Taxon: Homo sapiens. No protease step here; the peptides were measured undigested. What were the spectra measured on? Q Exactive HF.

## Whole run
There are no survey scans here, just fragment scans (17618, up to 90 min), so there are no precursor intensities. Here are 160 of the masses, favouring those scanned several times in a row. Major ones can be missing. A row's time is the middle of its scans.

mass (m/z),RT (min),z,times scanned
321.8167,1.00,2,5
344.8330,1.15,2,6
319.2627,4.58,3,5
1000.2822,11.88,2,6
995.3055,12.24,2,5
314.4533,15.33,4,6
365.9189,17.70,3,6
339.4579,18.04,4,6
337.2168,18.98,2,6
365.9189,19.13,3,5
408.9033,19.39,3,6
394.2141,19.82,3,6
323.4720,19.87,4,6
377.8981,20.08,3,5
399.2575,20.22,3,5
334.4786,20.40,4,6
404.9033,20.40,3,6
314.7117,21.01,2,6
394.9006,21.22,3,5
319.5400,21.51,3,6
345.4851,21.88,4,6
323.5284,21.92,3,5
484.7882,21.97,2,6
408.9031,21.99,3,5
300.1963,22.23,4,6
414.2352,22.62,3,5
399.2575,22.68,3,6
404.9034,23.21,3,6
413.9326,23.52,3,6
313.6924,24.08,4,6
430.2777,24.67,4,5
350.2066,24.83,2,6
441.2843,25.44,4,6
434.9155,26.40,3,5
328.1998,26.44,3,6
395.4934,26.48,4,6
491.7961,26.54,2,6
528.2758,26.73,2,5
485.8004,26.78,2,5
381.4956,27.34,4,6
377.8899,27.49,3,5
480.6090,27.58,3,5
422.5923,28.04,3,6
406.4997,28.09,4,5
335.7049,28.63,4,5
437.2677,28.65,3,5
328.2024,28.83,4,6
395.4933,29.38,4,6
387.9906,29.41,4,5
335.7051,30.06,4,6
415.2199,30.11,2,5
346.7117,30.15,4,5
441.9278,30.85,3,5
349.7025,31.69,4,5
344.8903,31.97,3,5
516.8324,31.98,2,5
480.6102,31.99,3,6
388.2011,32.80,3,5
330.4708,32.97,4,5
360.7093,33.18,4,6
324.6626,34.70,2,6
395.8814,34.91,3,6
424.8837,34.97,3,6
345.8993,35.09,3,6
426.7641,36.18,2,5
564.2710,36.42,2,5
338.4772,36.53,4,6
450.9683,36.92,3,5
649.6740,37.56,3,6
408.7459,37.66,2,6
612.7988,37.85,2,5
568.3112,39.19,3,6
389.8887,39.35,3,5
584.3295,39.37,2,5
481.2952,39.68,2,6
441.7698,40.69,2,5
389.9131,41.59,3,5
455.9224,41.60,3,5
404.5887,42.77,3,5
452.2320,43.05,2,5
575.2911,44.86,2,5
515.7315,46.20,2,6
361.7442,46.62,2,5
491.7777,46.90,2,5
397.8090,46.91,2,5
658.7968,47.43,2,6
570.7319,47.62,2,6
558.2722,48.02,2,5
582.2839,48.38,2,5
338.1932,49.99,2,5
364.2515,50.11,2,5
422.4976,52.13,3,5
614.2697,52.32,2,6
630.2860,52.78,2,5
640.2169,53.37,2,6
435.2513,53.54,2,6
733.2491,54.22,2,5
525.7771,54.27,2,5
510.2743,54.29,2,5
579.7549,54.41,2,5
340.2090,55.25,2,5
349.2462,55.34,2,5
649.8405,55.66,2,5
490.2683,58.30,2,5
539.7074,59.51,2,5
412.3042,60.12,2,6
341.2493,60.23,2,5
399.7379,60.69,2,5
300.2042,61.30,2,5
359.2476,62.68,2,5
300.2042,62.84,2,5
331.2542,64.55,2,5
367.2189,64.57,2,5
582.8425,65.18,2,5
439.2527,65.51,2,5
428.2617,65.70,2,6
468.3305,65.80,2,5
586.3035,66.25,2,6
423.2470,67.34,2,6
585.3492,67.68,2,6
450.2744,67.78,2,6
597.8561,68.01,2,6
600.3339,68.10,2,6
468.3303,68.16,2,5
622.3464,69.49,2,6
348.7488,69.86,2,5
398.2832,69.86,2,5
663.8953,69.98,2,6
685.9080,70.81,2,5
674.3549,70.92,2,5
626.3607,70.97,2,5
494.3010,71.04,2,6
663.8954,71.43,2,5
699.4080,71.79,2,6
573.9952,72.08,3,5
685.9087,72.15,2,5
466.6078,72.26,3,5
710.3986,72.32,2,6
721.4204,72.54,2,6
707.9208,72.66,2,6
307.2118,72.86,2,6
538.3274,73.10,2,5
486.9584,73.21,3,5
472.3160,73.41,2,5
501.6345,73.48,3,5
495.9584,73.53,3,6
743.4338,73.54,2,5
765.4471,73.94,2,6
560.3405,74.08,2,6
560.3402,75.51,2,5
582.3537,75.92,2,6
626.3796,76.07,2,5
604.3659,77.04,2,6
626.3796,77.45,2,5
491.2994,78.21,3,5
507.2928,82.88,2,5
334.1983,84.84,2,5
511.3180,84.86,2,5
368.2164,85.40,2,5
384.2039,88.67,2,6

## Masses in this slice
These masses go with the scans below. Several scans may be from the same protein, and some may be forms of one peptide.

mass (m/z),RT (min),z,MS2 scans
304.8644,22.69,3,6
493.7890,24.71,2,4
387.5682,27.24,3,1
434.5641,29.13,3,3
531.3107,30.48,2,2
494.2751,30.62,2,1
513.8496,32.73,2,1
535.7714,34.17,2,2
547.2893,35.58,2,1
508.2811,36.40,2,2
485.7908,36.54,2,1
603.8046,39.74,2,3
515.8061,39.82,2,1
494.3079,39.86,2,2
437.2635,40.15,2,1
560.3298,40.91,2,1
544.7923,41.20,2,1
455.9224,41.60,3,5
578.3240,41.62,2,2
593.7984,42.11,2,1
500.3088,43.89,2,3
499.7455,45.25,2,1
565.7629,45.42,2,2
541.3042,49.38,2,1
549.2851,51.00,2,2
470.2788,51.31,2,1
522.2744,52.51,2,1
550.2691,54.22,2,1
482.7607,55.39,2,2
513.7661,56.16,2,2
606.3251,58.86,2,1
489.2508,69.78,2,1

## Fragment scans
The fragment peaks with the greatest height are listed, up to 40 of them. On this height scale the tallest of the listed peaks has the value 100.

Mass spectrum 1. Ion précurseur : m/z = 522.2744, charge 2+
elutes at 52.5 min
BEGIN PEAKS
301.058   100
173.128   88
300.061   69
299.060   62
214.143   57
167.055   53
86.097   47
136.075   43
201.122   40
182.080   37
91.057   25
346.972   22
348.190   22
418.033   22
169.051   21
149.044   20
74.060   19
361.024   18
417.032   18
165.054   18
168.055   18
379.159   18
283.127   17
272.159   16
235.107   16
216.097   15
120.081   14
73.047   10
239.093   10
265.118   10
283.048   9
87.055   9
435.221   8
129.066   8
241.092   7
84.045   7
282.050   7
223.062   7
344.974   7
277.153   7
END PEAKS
Candidates:
1. SLAYLVNTY (almost certain, 99%)
From: Mitochondrial carrier homolog 2 (MTCH2, Q9Y6C9)
Assigned peaks: 74.060: imm. T | 86.097: imm. L/I | 87.055: imm. N | 136.075: imm. Y | 173.128: a(2) | 182.080: y(1) | 201.122: b(2) | 265.118: y(2)-H2O | 272.159: b(3) | 283.127: y(2) | 348.190: LAY internal | 379.159: y(3)-H2O | 435.221: b(4)

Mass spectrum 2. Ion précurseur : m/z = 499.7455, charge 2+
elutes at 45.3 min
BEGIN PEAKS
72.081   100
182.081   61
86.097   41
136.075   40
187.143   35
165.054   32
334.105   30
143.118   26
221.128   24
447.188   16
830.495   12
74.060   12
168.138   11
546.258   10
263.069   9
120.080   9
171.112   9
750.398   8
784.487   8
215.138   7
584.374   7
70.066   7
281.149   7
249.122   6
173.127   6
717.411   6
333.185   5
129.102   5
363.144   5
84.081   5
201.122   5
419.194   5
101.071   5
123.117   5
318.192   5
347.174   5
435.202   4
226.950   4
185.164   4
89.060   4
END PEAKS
Candidates:
1. DM(+15.99)ALVATVY (almost certain, 99%)
From: Pre-rRNA-processing protein TSR1 homolog (TSR1, Q2NL82)
Assigned peaks: 72.081: imm. V | 74.060: imm. T | 86.097: imm. L/I | 136.075: imm. Y | 143.118: VA-CO internal | 171.112: VA internal | 173.127: TV-CO internal | 182.081: y(1) | 201.122: TV internal | 263.069: b(2) | 281.149: y(2) | 334.105: b(3) | 419.194: a(4) | 447.188: b(4) | 546.258: b(5)

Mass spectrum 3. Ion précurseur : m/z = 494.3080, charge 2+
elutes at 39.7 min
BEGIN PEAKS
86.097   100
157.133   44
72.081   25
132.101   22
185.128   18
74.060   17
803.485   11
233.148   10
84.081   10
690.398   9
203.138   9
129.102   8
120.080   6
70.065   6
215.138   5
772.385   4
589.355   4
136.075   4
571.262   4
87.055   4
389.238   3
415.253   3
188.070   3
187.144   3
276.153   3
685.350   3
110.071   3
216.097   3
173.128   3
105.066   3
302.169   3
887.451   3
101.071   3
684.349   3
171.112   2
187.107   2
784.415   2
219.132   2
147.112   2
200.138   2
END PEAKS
Candidates:
1. AILTSLIEK (almost certain, 98%)
From: Transformation/transcription domain-associated protein (TRRAP, Q9Y4A5)
Assigned peaks: 74.060: imm. T | 84.081: imm. K-NH3 | 86.097: imm. L/I | 129.102: y(1)-H2O | 147.112: y(1) | 157.133: a(2) | 185.128: b(2) | 187.144: LT-CO internal | 215.138: LT internal | 276.153: y(2) | 302.169: LTS internal | 389.238: y(3) | 415.253: ILTS internal | 589.355: y(5) | 690.398: y(6) | 803.485: y(7)

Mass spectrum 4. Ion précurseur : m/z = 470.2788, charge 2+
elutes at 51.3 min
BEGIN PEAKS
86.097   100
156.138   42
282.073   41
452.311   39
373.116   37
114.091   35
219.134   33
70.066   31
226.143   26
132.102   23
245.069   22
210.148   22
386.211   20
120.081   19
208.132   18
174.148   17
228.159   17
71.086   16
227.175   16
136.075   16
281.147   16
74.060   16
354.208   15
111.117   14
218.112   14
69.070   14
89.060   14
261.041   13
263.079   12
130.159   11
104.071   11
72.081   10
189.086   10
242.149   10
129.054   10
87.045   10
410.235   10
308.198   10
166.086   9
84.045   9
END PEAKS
Candidates:
1. LQAPPLTSL (more likely than not, 70%)
2. LAGPAPLLST (less likely, 30%)
More than one sequence is compatible with the scan.
From: Cytoplasmic dynein 2 intermediate chain 2 (DYNC2I2, Q96EX3), if the peptide is right
Assigned peaks, taking the likeliest candidate: 70.066: imm. P | 74.060: imm. T | 84.045: imm. Q-NH3 | 86.097: imm. L/I | 114.091: y(1)-H2O | 132.102: y(1) | 219.134: y(2) | 242.149: b(2) | 308.198: PPL internal | 410.235: b(4)

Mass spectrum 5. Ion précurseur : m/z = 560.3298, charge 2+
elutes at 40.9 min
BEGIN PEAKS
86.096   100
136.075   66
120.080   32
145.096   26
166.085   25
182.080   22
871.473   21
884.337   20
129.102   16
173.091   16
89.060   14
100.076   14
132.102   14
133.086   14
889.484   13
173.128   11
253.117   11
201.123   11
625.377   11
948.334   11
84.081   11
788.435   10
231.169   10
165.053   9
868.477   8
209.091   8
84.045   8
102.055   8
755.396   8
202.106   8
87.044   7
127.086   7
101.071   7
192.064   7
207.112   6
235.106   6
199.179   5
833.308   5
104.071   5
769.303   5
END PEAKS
Candidates:
1. NQRILYTVL (almost certain, 99%)
From: 60 kDa lysophospholipase (ASPG, Q86U10)
Assigned peaks: 84.045: imm. Q-NH3 | 86.096: imm. L/I | 101.071: imm. Q | 132.102: y(1) | 136.075: imm. Y | 231.169: y(2) | 625.377: b(5) | 788.435: b(6) | 871.473: b(7)-H2O | 889.484: b(7)

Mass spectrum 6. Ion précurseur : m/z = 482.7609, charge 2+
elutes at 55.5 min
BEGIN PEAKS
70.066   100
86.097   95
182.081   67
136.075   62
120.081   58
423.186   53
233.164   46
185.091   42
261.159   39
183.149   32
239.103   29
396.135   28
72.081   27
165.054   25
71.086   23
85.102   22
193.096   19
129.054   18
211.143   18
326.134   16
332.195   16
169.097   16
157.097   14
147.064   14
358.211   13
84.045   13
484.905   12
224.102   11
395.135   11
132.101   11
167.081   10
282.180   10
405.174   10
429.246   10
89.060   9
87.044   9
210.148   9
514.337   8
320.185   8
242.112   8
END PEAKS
Candidates:
1. FLAPIPSGY (almost certain, 99%)
From: Probable small intestine urate exporter (SLC17A4, Q9Y2C5)
Assigned peaks: 70.066: imm. P | 86.097: imm. L/I | 120.081: imm. F | 136.075: imm. Y | 157.097: PS-CO internal | 167.081: PS-H2O internal | 169.097: AP internal | 182.081: y(1) | 183.149: PI-CO internal | 185.091: PS internal | 211.143: PI internal | 224.102: PSG-H2O internal | 233.164: a(2) | 239.103: y(2) | 242.112: PSG internal | 261.159: b(2) | 282.180: LAP internal | 326.134: y(3) | 332.195: b(3) | 405.174: y(4)-H2O | 423.186: y(4) | 429.246: b(4)

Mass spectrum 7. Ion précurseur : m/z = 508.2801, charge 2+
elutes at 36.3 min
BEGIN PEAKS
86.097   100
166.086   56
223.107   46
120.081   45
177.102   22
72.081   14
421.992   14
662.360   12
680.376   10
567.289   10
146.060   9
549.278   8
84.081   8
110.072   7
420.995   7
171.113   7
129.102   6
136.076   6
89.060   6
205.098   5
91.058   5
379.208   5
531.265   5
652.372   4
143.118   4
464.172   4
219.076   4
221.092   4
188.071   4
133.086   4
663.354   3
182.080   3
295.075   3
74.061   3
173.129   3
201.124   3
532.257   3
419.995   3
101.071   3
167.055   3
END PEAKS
Candidates:
1. IQHSTIIGF (almost certain, 99%)
From: Interleukin-17 receptor B (IL17RB, Q9NRM6)
Assigned peaks: 74.061: imm. T | 86.097: imm. L/I | 101.071: imm. Q | 110.072: imm. H | 120.081: imm. F | 143.118: IG-CO internal | 166.086: y(1) | 171.113: IG internal | 205.098: y(2)-H2O | 223.107: y(2) | 379.208: b(3) | 549.278: b(5)-H2O | 567.289: b(5) | 652.372: a(6) | 662.360: b(6)-H2O | 663.354: b(6)-H2O isotope | 680.376: b(6)

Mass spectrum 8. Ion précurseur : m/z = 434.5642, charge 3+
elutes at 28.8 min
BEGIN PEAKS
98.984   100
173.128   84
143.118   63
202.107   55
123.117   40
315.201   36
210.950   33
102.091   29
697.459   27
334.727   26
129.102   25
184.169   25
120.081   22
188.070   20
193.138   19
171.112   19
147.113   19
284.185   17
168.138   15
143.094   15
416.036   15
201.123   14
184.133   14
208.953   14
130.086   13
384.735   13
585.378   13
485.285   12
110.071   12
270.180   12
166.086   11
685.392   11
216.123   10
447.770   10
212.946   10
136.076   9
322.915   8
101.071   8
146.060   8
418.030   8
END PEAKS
Candidates:
1. TVM(+15.99)DEIHTVLK (about even, 60%)
2. other (about even, 40%)
From: Cell division cycle and apoptosis regulator protein 1 (CCAR1, Q8IX12), if the peptide is right
Assigned peaks: 110.071: imm. H | 129.102: y(1)-H2O | 130.086: y(1)-NH3 | 147.113: y(1) | 173.128: a(2) | 201.123: b(2)

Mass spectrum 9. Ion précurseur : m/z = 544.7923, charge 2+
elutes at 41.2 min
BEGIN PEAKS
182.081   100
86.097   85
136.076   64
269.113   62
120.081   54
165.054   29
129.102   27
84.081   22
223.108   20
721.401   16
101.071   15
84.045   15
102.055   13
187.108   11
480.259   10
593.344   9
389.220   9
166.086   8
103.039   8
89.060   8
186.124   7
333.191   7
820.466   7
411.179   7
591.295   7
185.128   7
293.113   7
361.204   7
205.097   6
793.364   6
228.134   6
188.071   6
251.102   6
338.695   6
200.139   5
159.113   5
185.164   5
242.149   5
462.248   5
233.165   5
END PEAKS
Candidates:
1. FGKFIQVSY (almost certain, 99%)
From: Unconventional myosin-IXb (MYO9B, Q13459)
Assigned peaks: 84.045: imm. Q-NH3 | 84.081: imm. K-NH3 | 86.097: imm. L/I | 101.071: imm. Q | 120.081: imm. F | 136.076: imm. Y | 159.113: VS-CO internal | 182.081: y(1) | 186.124: GK internal | 187.108: VS internal | 200.139: QV-CO internal | 205.097: b(2) | 228.134: QV internal | 242.149: IQ internal | 251.102: y(2)-H2O | 269.113: y(2) | 333.191: b(3) | 361.204: b(6)++ | 389.220: FIQ internal | 462.248: b(4)-H2O | 480.259: b(4) | 593.344: b(5) | 721.401: b(6) | 820.466: b(7)

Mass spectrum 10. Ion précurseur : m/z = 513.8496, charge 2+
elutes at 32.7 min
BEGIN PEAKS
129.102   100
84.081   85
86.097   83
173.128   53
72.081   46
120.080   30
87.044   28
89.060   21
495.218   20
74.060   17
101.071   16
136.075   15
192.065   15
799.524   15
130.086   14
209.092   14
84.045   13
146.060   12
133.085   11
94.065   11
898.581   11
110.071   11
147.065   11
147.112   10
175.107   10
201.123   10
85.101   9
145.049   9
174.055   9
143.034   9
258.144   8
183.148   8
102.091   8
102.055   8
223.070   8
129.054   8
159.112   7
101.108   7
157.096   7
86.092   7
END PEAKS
Candidates:
1. KVALLLLEK (highly likely, 90%)
From: Ankyrin-2 (ANK2, Q01484) (or a close relative)
Assigned peaks: 72.081: imm. V | 84.045: imm. E-H2O | 84.081: imm. K-NH3 | 86.097: imm. L/I | 101.108: a(1) | 102.055: imm. E | 129.102: y(1)-H2O | 130.086: y(1)-NH3 | 147.112: y(1) | 258.144: y(2)-H2O | 799.524: y(7) | 898.581: y(8)

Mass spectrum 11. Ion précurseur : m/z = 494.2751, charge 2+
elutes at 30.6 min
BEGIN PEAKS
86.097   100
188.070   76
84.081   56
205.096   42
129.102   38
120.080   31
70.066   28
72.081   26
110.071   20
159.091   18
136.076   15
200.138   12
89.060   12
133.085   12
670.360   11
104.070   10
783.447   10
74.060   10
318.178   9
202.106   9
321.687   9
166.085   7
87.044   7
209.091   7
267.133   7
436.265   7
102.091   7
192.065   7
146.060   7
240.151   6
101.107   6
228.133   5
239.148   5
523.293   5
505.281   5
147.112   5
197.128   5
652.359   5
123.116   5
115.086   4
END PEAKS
Candidates:
1. KAVHSFLW (almost certain, 99%)
From: Diamine oxidase [copper-containing] (AOC1, P19801)
Assigned peaks: 72.081: imm. V | 84.081: imm. K-NH3 | 86.097: imm. L/I | 101.107: a(1) | 110.071: imm. H | 120.080: imm. F | 159.091: imm. W | 200.138: b(2) | 205.096: y(1) | 318.178: y(2) | 436.265: b(4) | 505.281: b(5)-H2O | 523.293: b(5) | 652.359: b(6)-H2O | 670.360: b(6) | 783.447: b(7)

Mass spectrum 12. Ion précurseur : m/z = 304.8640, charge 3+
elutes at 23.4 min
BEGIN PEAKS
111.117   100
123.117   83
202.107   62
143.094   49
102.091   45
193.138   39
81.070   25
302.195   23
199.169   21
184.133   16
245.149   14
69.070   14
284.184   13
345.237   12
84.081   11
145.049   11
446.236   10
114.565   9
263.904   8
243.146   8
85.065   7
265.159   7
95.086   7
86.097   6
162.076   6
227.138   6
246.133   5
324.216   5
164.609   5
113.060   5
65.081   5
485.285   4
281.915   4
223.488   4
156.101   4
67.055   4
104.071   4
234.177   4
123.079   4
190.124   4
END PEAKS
Candidates:
1. TIILSGLPV (about even, 60%)
2. other (about even, 40%)
From: Large neutral amino acids transporter small subunit 1 (SLC7A5, Q01650), if the peptide is right
Assigned peaks: 86.097: imm. L/I

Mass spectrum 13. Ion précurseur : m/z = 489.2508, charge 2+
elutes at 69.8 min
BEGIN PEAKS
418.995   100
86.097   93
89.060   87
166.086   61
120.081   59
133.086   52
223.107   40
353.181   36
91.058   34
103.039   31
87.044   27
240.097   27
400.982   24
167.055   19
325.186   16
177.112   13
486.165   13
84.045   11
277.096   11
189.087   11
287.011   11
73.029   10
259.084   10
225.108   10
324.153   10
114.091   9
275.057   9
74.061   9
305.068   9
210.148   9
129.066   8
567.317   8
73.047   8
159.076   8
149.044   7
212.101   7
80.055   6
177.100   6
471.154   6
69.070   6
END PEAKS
Candidates:
1. (-17.03)-QQILTSTGF (highly likely, 95%)
From: Dimethyladenosine transferase (DIMT1, Q9UNQ2)
Assigned peaks: 74.061: imm. T | 84.045: a(1) | 86.097: imm. L/I | 120.081: imm. F | 166.086: y(1) | 212.101: a(2) | 223.107: y(2) | 240.097: b(2) | 324.153: y(3) | 325.186: a(3) | 353.181: b(3) | 567.317: b(5)

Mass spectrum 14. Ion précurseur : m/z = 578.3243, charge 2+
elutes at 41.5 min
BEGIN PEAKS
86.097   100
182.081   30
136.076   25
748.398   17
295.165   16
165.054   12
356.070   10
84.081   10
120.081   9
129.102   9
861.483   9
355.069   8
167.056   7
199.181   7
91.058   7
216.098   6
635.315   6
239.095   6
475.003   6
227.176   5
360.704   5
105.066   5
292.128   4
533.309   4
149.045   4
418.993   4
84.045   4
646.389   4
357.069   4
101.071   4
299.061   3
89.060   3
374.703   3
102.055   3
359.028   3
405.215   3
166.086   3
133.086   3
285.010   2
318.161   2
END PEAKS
Candidates:
1. SQKYQILLY (almost certain, 99%)
From: Lysosomal protective protein (CTSA, P10619)
Assigned peaks: 84.045: imm. Q-NH3 | 84.081: imm. K-NH3 | 86.097: imm. L/I | 101.071: imm. Q | 136.076: imm. Y | 182.081: y(1) | 199.181: IL-CO internal | 216.098: b(2) | 227.176: IL internal | 292.128: YQ internal | 295.165: y(2) | 318.161: b(5)++ | 374.703: b(6)++ | 405.215: YQI internal | 533.309: KYQI internal | 635.315: b(5) | 748.398: b(6) | 861.483: b(7)

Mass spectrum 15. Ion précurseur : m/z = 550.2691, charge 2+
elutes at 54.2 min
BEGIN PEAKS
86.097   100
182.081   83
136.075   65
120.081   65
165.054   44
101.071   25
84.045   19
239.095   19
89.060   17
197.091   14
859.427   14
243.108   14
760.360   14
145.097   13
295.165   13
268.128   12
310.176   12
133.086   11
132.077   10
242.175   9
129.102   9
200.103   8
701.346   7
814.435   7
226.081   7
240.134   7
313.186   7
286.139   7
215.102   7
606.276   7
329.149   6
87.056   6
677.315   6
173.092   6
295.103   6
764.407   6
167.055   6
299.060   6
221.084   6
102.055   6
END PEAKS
Candidates:
1. FSEELAQLY (almost certain, 99%)
From: Protein bicaudal D homolog 1 (BICD1, Q96G01)
Assigned peaks: 84.045: imm. E-H2O | 86.097: imm. L/I | 101.071: imm. Q | 102.055: imm. E | 120.081: imm. F | 136.075: imm. Y | 182.081: y(1) | 200.103: AQ internal | 295.165: y(2) | 313.186: LAQ internal | 606.276: b(5) | 677.315: b(6)

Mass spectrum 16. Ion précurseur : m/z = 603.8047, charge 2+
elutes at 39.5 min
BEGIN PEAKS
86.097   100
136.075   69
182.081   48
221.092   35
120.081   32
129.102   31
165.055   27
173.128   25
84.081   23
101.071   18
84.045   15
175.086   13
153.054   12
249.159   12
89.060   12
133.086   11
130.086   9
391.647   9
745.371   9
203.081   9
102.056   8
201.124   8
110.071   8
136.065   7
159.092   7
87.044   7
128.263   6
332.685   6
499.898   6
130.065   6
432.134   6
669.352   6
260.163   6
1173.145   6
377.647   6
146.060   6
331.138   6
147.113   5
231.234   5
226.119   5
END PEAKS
Candidates: none found

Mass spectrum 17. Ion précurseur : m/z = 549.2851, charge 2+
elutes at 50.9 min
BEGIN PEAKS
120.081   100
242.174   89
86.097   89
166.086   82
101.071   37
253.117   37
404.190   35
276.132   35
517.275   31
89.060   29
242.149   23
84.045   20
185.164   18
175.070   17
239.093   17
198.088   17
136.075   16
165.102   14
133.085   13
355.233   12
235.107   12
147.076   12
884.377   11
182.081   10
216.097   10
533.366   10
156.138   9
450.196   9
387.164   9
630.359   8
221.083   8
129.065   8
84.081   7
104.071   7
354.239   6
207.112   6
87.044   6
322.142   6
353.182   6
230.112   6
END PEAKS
Candidates:
1. FQQLIQSSF (almost certain, 99%)
From: Signal transducer and activator of transcription 1-alpha/beta (STAT1, P42224)
Assigned peaks: 84.045: imm. Q-NH3 | 86.097: imm. L/I | 101.071: imm. Q | 120.081: imm. F | 147.076: SS-CO internal | 166.086: y(1) | 175.070: SS internal | 198.088: QS-H2O internal | 216.097: QS internal | 235.107: y(2)-H2O | 242.149: QL internal | 253.117: y(2) | 276.132: b(2) | 322.142: y(3)-H2O | 355.233: QLI internal | 387.164: b(3)-NH3 | 404.190: b(3) | 450.196: y(4)-H2O | 517.275: b(4) | 630.359: b(5)

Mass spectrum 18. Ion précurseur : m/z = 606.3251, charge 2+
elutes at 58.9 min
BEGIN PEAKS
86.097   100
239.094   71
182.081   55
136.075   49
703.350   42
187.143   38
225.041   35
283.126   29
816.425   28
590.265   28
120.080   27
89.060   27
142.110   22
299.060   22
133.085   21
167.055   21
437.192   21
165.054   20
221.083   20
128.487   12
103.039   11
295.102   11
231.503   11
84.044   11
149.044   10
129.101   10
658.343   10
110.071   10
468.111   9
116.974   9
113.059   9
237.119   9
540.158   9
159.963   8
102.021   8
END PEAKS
Candidates:
1. (-17.03)-QQVHNLLLTY (almost certain, 99%)
From: ADP-ribosylation factor-like protein 6-interacting protein 1 (ARL6IP1, Q15041)
Assigned peaks: 84.044: a(1) | 86.097: imm. L/I | 110.071: imm. H | 136.075: imm. Y | 182.081: y(1) | 283.126: y(2) | 590.265: b(5) | 703.350: b(6) | 816.425: b(7)

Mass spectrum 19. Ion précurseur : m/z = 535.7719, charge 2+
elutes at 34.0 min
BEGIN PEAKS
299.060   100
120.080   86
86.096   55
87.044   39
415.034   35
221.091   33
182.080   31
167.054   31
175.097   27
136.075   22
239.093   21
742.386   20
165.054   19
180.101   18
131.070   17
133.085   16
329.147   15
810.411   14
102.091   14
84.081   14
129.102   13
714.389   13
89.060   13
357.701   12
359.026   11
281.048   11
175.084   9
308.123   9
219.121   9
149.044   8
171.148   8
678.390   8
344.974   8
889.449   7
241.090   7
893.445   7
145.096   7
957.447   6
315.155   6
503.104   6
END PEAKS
Candidates:
1. LM(+15.99)DRPIFY (almost certain, 99%)
From: N-acetylgalactosamine-6-sulfatase (GALNS, P34059)
Assigned peaks: 86.096: imm. L/I | 120.080: imm. F | 136.075: imm. Y | 182.080: y(1) | 315.155: b(5)++ | 329.147: y(2) | 678.390: b(6)-CH4SO | 714.389: a(6) | 742.386: b(6) | 810.411: y(6) | 889.449: b(7) | 893.445: y(7)-CH4SO | 957.447: y(7)

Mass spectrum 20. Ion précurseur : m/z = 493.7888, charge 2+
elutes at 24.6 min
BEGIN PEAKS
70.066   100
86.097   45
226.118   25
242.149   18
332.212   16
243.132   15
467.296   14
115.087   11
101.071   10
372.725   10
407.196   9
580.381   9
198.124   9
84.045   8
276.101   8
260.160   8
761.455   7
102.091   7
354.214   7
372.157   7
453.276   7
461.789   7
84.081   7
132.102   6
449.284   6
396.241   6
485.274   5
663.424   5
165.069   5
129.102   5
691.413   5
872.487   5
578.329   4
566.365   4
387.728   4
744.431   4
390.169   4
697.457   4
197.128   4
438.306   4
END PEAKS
Candidates:
1. PQKLIM(+15.99)QL (almost certain, 99%)
From: Mediator of RNA polymerase II transcription subunit 25 (MED25, Q71SY5) (or a close relative)
Assigned peaks: 70.066: imm. P | 84.045: imm. Q-NH3 | 84.081: imm. K-NH3 | 86.097: imm. L/I | 101.071: imm. Q | 132.102: y(1) | 198.124: a(2) | 226.118: b(2) | 242.149: y(2)-H2O | 243.132: y(2)-NH3 | 260.160: y(2) | 276.101: M(+15.99)Q internal | 354.214: b(3) | 390.169: y(3)-NH3 | 407.196: y(3) | 449.284: b(4)-H2O | 461.789: p-CH4SO++ | 467.296: b(4) | 485.274: p-NH3++ | 580.381: b(5) | 663.424: b(6)-CH4SO | 697.457: y(6)-CH4SO | 744.431: y(6)-NH3 | 761.455: y(6) | 872.487: y(7)-NH3

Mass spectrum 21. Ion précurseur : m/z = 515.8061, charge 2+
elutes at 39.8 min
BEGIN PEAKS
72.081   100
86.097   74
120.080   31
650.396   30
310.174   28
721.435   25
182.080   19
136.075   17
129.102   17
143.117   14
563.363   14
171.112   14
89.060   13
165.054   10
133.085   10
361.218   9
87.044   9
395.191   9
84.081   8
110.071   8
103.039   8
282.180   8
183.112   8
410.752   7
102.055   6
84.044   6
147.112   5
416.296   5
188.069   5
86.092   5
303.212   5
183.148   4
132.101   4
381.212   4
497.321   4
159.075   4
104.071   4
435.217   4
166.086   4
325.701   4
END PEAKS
Candidates:
1. (-17.03)-QVVASFLRK (almost certain, 99%)
From: PRELI domain-containing protein 2 (PRELID2, Q8N945)
Assigned peaks: 72.081: imm. V | 84.044: a(1) | 84.081: imm. K-NH3 | 86.097: imm. L/I | 120.080: imm. F | 129.102: y(1)-H2O | 143.117: VA-CO internal | 147.112: y(1) | 159.075: AS internal | 171.112: VA internal | 183.112: a(2) | 303.212: y(2) | 310.174: b(3) | 325.701: y(5)++ | 361.218: y(6)++ | 381.212: b(4) | 410.752: y(7)++ | 416.296: y(3) | 563.363: y(4) | 650.396: y(5) | 721.435: y(6)

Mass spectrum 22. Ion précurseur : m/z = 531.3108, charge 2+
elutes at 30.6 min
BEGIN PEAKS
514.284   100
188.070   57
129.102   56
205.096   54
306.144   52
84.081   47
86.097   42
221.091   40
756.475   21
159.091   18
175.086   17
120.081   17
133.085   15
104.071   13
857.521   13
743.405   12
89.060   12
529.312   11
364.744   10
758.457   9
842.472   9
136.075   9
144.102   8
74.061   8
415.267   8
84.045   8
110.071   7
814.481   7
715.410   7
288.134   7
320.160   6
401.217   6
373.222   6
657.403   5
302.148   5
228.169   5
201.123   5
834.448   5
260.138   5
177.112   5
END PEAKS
Candidates:
1. KVKGPFVTW (almost certain, 99%)
From: General transcription factor 3C polypeptide 1 (GTF3C1, Q12789)
Assigned peaks: 74.061: imm. T | 84.081: imm. K-NH3 | 120.081: imm. F | 159.091: imm. W | 205.096: y(1) | 228.169: b(2) | 288.134: y(2)-H2O | 302.148: GPF internal | 306.144: y(2) | 401.217: GPFV internal | 657.403: b(6) | 756.475: b(7) | 834.448: y(7) | 857.521: b(8)

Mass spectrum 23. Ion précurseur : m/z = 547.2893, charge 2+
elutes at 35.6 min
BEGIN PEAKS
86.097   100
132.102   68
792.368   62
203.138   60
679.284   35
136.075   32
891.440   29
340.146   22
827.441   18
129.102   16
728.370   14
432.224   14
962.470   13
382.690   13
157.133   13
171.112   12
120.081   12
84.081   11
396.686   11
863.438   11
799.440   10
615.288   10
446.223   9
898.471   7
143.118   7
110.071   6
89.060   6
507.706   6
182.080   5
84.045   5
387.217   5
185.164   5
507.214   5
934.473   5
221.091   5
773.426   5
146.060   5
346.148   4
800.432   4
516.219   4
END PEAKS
Candidates:
1. YM(+15.99)RPDIVAL (more likely than not, 80%)
2. other (less likely, 20%)
From: Unconventional myosin-IXb (MYO9B, Q13459), if the peptide is right
Assigned peaks: 86.097: imm. L/I | 132.102: y(1) | 136.075: imm. Y | 143.118: VA-CO internal | 171.112: VA internal | 203.138: y(2) | 340.146: b(5)++ | 396.686: b(6)++ | 446.223: b(7)++ | 516.219: M(+15.99)RPD internal | 615.288: b(5)-CH4SO | 679.284: b(5) | 728.370: b(6)-CH4SO | 792.368: b(6) | 827.441: b(7)-CH4SO | 863.438: a(7) | 891.440: b(7) | 898.471: b(8)-CH4SO | 934.473: a(8) | 962.470: b(8)

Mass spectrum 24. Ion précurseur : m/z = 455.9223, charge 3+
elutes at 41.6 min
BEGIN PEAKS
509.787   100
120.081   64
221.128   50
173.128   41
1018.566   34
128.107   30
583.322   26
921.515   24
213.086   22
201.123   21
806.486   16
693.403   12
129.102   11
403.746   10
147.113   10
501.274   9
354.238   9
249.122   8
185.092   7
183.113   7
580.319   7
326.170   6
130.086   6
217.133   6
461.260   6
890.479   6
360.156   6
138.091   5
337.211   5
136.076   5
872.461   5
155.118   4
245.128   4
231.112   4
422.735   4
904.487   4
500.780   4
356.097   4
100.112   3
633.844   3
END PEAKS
Candidates:
1. VTFPDIIRNYK (almost certain, 99%)
From: Signal transducer and activator of transcription 1-alpha/beta (STAT1, P42224)
Assigned peaks: 120.081: imm. F | 129.102: y(1)-H2O | 130.086: y(1)-NH3 | 136.076: imm. Y | 147.113: y(1) | 173.128: a(2) | 183.113: b(2)-H2O | 185.092: PD-CO internal | 201.123: b(2) | 213.086: PD internal | 217.133: FP-CO internal | 221.128: TF-CO internal | 231.112: TF-H2O internal | 245.128: FP internal | 249.122: TF internal | 326.170: PDI internal | 360.156: FPD internal | 403.746: y(6)++ | 461.260: y(7)++ | 500.780: y(8)-H2O++ | 501.274: y(8)-NH3++ | 509.787: y(8)++ | 580.319: y(4) | 583.322: y(9)++ | 633.844: y(10)++ | 693.403: y(5) | 806.486: y(6) | 904.487: y(7)-NH3 | 921.515: y(7) | 1018.566: y(8)

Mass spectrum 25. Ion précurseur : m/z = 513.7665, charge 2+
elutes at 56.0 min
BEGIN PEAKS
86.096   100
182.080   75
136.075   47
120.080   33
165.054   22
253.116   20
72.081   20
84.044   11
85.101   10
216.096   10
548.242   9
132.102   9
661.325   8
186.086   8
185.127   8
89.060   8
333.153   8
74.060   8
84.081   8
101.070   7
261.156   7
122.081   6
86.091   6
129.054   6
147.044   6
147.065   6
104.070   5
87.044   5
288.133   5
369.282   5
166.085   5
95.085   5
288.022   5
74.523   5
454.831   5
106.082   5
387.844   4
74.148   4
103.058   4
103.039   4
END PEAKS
Candidates:
1. SQANFILAY (almost certain, 99%)
From: F-box/WD repeat-containing protein 4 (FBXW4, P57775)
Assigned peaks: 84.044: imm. Q-NH3 | 86.096: imm. L/I | 101.070: imm. Q | 120.080: imm. F | 136.075: imm. Y | 182.080: y(1) | 185.127: LA internal | 186.086: AN internal | 216.096: b(2) | 253.116: y(2) | 261.156: FI internal | 333.153: ANF internal | 548.242: b(5) | 661.325: b(6)

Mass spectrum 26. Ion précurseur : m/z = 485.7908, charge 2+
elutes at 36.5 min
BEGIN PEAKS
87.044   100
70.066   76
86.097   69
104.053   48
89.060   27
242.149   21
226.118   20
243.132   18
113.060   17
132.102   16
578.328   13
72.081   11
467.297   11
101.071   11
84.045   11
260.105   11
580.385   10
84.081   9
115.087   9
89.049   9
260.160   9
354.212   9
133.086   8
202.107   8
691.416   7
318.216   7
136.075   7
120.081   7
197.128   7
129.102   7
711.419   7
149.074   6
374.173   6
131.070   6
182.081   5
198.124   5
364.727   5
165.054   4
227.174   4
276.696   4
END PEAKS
Relative to scan 20, this peptide measures about 16.00 Da lighter. The peaks in common include scan 20's b(2), b(3), b(4), b(5), y(1) and y(2).
Candidates:
1. PQKLIMQL (almost certain, 99%)
From: Mediator of RNA polymerase II transcription subunit 25 (MED25, Q71SY5) (or a close relative)
Assigned peaks: 70.066: imm. P | 84.045: imm. Q-NH3 | 84.081: imm. K-NH3 | 86.097: imm. L/I | 101.071: imm. Q | 104.053: imm. M | 132.102: y(1) | 198.124: a(2) | 226.118: b(2) | 227.174: LI internal | 242.149: y(2)-H2O | 243.132: y(2)-NH3 | 260.105: MQ internal | 260.160: y(2) | 354.212: b(3) | 374.173: y(3)-NH3 | 467.297: b(4) | 580.385: b(5) | 711.419: b(6)

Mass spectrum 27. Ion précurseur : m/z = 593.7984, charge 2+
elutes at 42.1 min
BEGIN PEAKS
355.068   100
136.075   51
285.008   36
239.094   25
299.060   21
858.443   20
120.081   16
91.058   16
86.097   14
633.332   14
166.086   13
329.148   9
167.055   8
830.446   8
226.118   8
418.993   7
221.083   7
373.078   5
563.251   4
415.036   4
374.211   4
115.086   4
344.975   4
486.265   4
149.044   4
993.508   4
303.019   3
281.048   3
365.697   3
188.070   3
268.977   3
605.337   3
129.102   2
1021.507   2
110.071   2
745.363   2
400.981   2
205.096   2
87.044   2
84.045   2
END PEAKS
Candidates:
1. ITRDFPQYF (highly likely, 95%)
From: Ankyrin-2 (ANK2, Q01484)
Assigned peaks: 84.045: imm. Q-NH3 | 86.097: imm. L/I | 120.081: imm. F | 136.075: imm. Y | 166.086: y(1) | 329.148: y(2) | 365.697: b(6)++ | 486.265: b(4) | 605.337: a(5) | 633.332: b(5) | 830.446: a(7) | 858.443: b(7) | 993.508: a(8) | 1021.507: b(8)

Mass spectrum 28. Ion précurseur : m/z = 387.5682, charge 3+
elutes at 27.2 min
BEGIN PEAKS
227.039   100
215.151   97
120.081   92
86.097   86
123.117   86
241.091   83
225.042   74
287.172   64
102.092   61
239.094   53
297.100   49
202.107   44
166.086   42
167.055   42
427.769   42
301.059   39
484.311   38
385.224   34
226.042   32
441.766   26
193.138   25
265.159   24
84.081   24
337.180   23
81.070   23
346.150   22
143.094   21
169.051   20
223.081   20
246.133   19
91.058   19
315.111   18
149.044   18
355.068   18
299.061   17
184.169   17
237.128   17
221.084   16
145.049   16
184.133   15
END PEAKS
Candidates:
1. RSLQRQLLF (highly likely, 90%)
From: Interleukin-17 receptor A (IL17RA, Q96F46)
Assigned peaks: 86.097: imm. L/I | 120.081: imm. F | 166.086: y(1) | 385.224: b(6)++ | 441.766: b(7)++

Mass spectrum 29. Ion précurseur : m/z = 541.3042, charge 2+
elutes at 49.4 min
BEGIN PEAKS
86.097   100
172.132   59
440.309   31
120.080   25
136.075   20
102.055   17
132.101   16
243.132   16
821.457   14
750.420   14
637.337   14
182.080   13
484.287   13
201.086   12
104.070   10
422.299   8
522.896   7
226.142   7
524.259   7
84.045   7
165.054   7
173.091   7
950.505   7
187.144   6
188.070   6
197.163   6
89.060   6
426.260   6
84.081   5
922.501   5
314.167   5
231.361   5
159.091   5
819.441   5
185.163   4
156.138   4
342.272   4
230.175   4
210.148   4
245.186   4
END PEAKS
Candidates:
1. (-17.03)-QQRQLIAEL (almost certain, 99%)
From: Dystrobrevin alpha (DTNA, Q9Y4J8) (or a close relative)
Assigned peaks: 84.045: a(1) | 86.097: imm. L/I | 102.055: imm. E | 132.101: y(1) | 243.132: y(2)-H2O | 314.167: y(3)-H2O | 524.259: b(4) | 637.337: b(5) | 750.420: b(6) | 821.457: b(7) | 922.501: a(8) | 950.505: b(8)

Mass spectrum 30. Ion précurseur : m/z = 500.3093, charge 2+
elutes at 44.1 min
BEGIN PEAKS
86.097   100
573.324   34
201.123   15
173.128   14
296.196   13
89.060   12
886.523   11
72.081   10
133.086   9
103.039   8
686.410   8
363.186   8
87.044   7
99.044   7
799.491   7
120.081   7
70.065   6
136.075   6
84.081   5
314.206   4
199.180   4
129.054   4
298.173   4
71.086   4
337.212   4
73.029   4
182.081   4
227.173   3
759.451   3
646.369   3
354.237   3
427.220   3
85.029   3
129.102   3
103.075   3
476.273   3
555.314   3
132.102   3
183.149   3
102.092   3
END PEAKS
Candidates:
1. LSLLPLSEK (almost certain, 99%)
From: Plectin (PLEC, Q15149)
Assigned peaks: 70.065: imm. P | 84.081: imm. K-NH3 | 86.097: imm. L/I | 129.102: y(1)-H2O | 173.128: a(2) | 199.180: LL-CO internal | 201.123: b(2) | 227.173: LL internal | 296.196: b(3)-H2O | 298.173: PLS internal | 314.206: b(3) | 363.186: y(3) | 427.220: PLSE internal | 476.273: y(4) | 555.314: y(5)-H2O | 573.324: y(5) | 686.410: y(6) | 799.491: y(7) | 886.523: y(8)

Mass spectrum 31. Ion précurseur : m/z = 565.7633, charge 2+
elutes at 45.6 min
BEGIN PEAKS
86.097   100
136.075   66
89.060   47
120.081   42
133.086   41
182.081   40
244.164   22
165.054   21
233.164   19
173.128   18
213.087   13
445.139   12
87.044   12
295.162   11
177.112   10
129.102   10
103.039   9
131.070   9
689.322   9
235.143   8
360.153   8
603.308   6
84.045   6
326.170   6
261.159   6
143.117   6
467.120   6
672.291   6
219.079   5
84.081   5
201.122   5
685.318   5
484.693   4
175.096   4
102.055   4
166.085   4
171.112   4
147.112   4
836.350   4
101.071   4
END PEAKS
Candidates:
1. FLNDQAM(+15.99)LY (highly likely, 85%)
2. other (less likely, 15%)
From: Trafficking protein particle complex subunit 8 (TRAPPC8, Q9Y2L5)
Assigned peaks: 84.045: imm. Q-NH3 | 86.097: imm. L/I | 101.071: imm. Q | 120.081: imm. F | 136.075: imm. Y | 182.081: y(1) | 219.079: AM(+15.99) internal | 233.164: a(2) | 261.159: b(2) | 295.162: y(2) | 672.291: b(6)-NH3 | 689.322: b(6) | 836.350: b(7)

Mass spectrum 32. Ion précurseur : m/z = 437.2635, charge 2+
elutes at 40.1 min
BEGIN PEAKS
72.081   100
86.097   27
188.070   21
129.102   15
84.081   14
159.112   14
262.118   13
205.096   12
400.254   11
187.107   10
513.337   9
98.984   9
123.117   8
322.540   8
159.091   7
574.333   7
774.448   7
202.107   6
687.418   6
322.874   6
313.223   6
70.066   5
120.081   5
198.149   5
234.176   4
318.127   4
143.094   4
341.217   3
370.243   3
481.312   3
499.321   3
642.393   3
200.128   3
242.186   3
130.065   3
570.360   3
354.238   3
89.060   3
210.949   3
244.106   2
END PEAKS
Candidates:
1. VSIKAIGW (almost certain, 99%)
From: Solute carrier family 15 member 4 (SLC15A4, Q8N697)
Assigned peaks: 72.081: imm. V | 84.081: imm. K-NH3 | 86.097: imm. L/I | 159.091: imm. W | 159.112: a(2) | 187.107: b(2) | 205.096: y(1) | 242.186: IK internal | 244.106: y(2)-H2O | 262.118: y(2) | 313.223: IKA internal | 370.243: KAIG internal | 400.254: SIKA internal | 481.312: b(5)-H2O | 499.321: b(5) | 574.333: y(5) | 687.418: y(6) | 774.448: y(7)

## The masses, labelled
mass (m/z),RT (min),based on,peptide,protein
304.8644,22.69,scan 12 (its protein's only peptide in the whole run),TIILSGLPV (uncertain),"SLC7A5, if the peptide is right (rests on one peptide)"
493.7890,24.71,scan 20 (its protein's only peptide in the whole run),PQKLIM(+15.99)QL,MED25 (or a close relative) (rests on one peptide)
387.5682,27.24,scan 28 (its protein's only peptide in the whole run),RSLQRQLLF,IL17RA (rests on one peptide)
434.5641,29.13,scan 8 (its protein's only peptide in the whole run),TVM(+15.99)DEIHTVLK (uncertain),"CCAR1, if the peptide is right (rests on one peptide)"
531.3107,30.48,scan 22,KVKGPFVTW,GTF3C1
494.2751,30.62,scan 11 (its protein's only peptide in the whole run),KAVHSFLW,AOC1 (rests on one peptide)
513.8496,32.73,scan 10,KVALLLLEK,ANK2 (or a close relative)
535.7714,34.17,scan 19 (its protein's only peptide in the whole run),LM(+15.99)DRPIFY,GALNS (rests on one peptide)
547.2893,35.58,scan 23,YM(+15.99)RPDIVAL (uncertain),"MYO9B, if the peptide is right"
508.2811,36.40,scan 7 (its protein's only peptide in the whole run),IQHSTIIGF,IL17RB (rests on one peptide)
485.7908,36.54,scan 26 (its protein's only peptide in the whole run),PQKLIMQL,MED25 (or a close relative) (rests on one peptide)
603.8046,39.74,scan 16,unassigned,-
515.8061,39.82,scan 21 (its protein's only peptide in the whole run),(-17.03)-QVVASFLRK,PRELID2 (rests on one peptide)
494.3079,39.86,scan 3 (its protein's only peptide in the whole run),AILTSLIEK,TRRAP (rests on one peptide)
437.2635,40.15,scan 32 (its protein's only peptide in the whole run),VSIKAIGW,SLC15A4 (rests on one peptide)
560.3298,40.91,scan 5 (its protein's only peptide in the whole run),NQRILYTVL,ASPG (rests on one peptide)
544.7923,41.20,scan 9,FGKFIQVSY,MYO9B
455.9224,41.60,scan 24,VTFPDIIRNYK,STAT1
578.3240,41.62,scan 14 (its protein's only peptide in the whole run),SQKYQILLY,CTSA (rests on one peptide)
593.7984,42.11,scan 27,ITRDFPQYF,ANK2
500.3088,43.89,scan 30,LSLLPLSEK,PLEC
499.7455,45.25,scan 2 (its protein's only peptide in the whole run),DM(+15.99)ALVATVY,TSR1 (rests on one peptide)
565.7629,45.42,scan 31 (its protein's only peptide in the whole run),FLNDQAM(+15.99)LY,TRAPPC8 (rests on one peptide)
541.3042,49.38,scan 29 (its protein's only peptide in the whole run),(-17.03)-QQRQLIAEL,DTNA (or a close relative) (rests on one peptide)
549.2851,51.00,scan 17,FQQLIQSSF,STAT1
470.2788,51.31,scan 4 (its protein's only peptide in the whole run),LQAPPLTSL (uncertain),"DYNC2I2, if the peptide is right (rests on one peptide)"
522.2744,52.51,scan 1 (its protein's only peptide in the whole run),SLAYLVNTY,MTCH2 (rests on one peptide)
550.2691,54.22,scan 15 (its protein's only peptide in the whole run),FSEELAQLY,BICD1 (rests on one peptide)
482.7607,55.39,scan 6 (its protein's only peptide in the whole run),FLAPIPSGY,SLC17A4 (rests on one peptide)
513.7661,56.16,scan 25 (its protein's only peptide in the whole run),SQANFILAY,FBXW4 (rests on one peptide)
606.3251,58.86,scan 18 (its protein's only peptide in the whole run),(-17.03)-QQVHNLLLTY,ARL6IP1 (rests on one peptide)
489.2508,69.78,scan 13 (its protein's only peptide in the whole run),(-17.03)-QQILTSTGF,DIMT1 (rests on one peptide)

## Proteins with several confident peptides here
- Scans 10 and 27: 2 peptides of Ankyrin-2 (ANK2, Q01484). These scans cover residues 610-618 and 1143-1151 of its 3957 residues. 1 of the peptides could also come from a close relative.
- Scans 17 and 24: 2 peptides of Signal transducer and activator of transcription 1-alpha/beta (STAT1, P42224). These scans cover residues 309-317 and 642-652 of its 750 residues.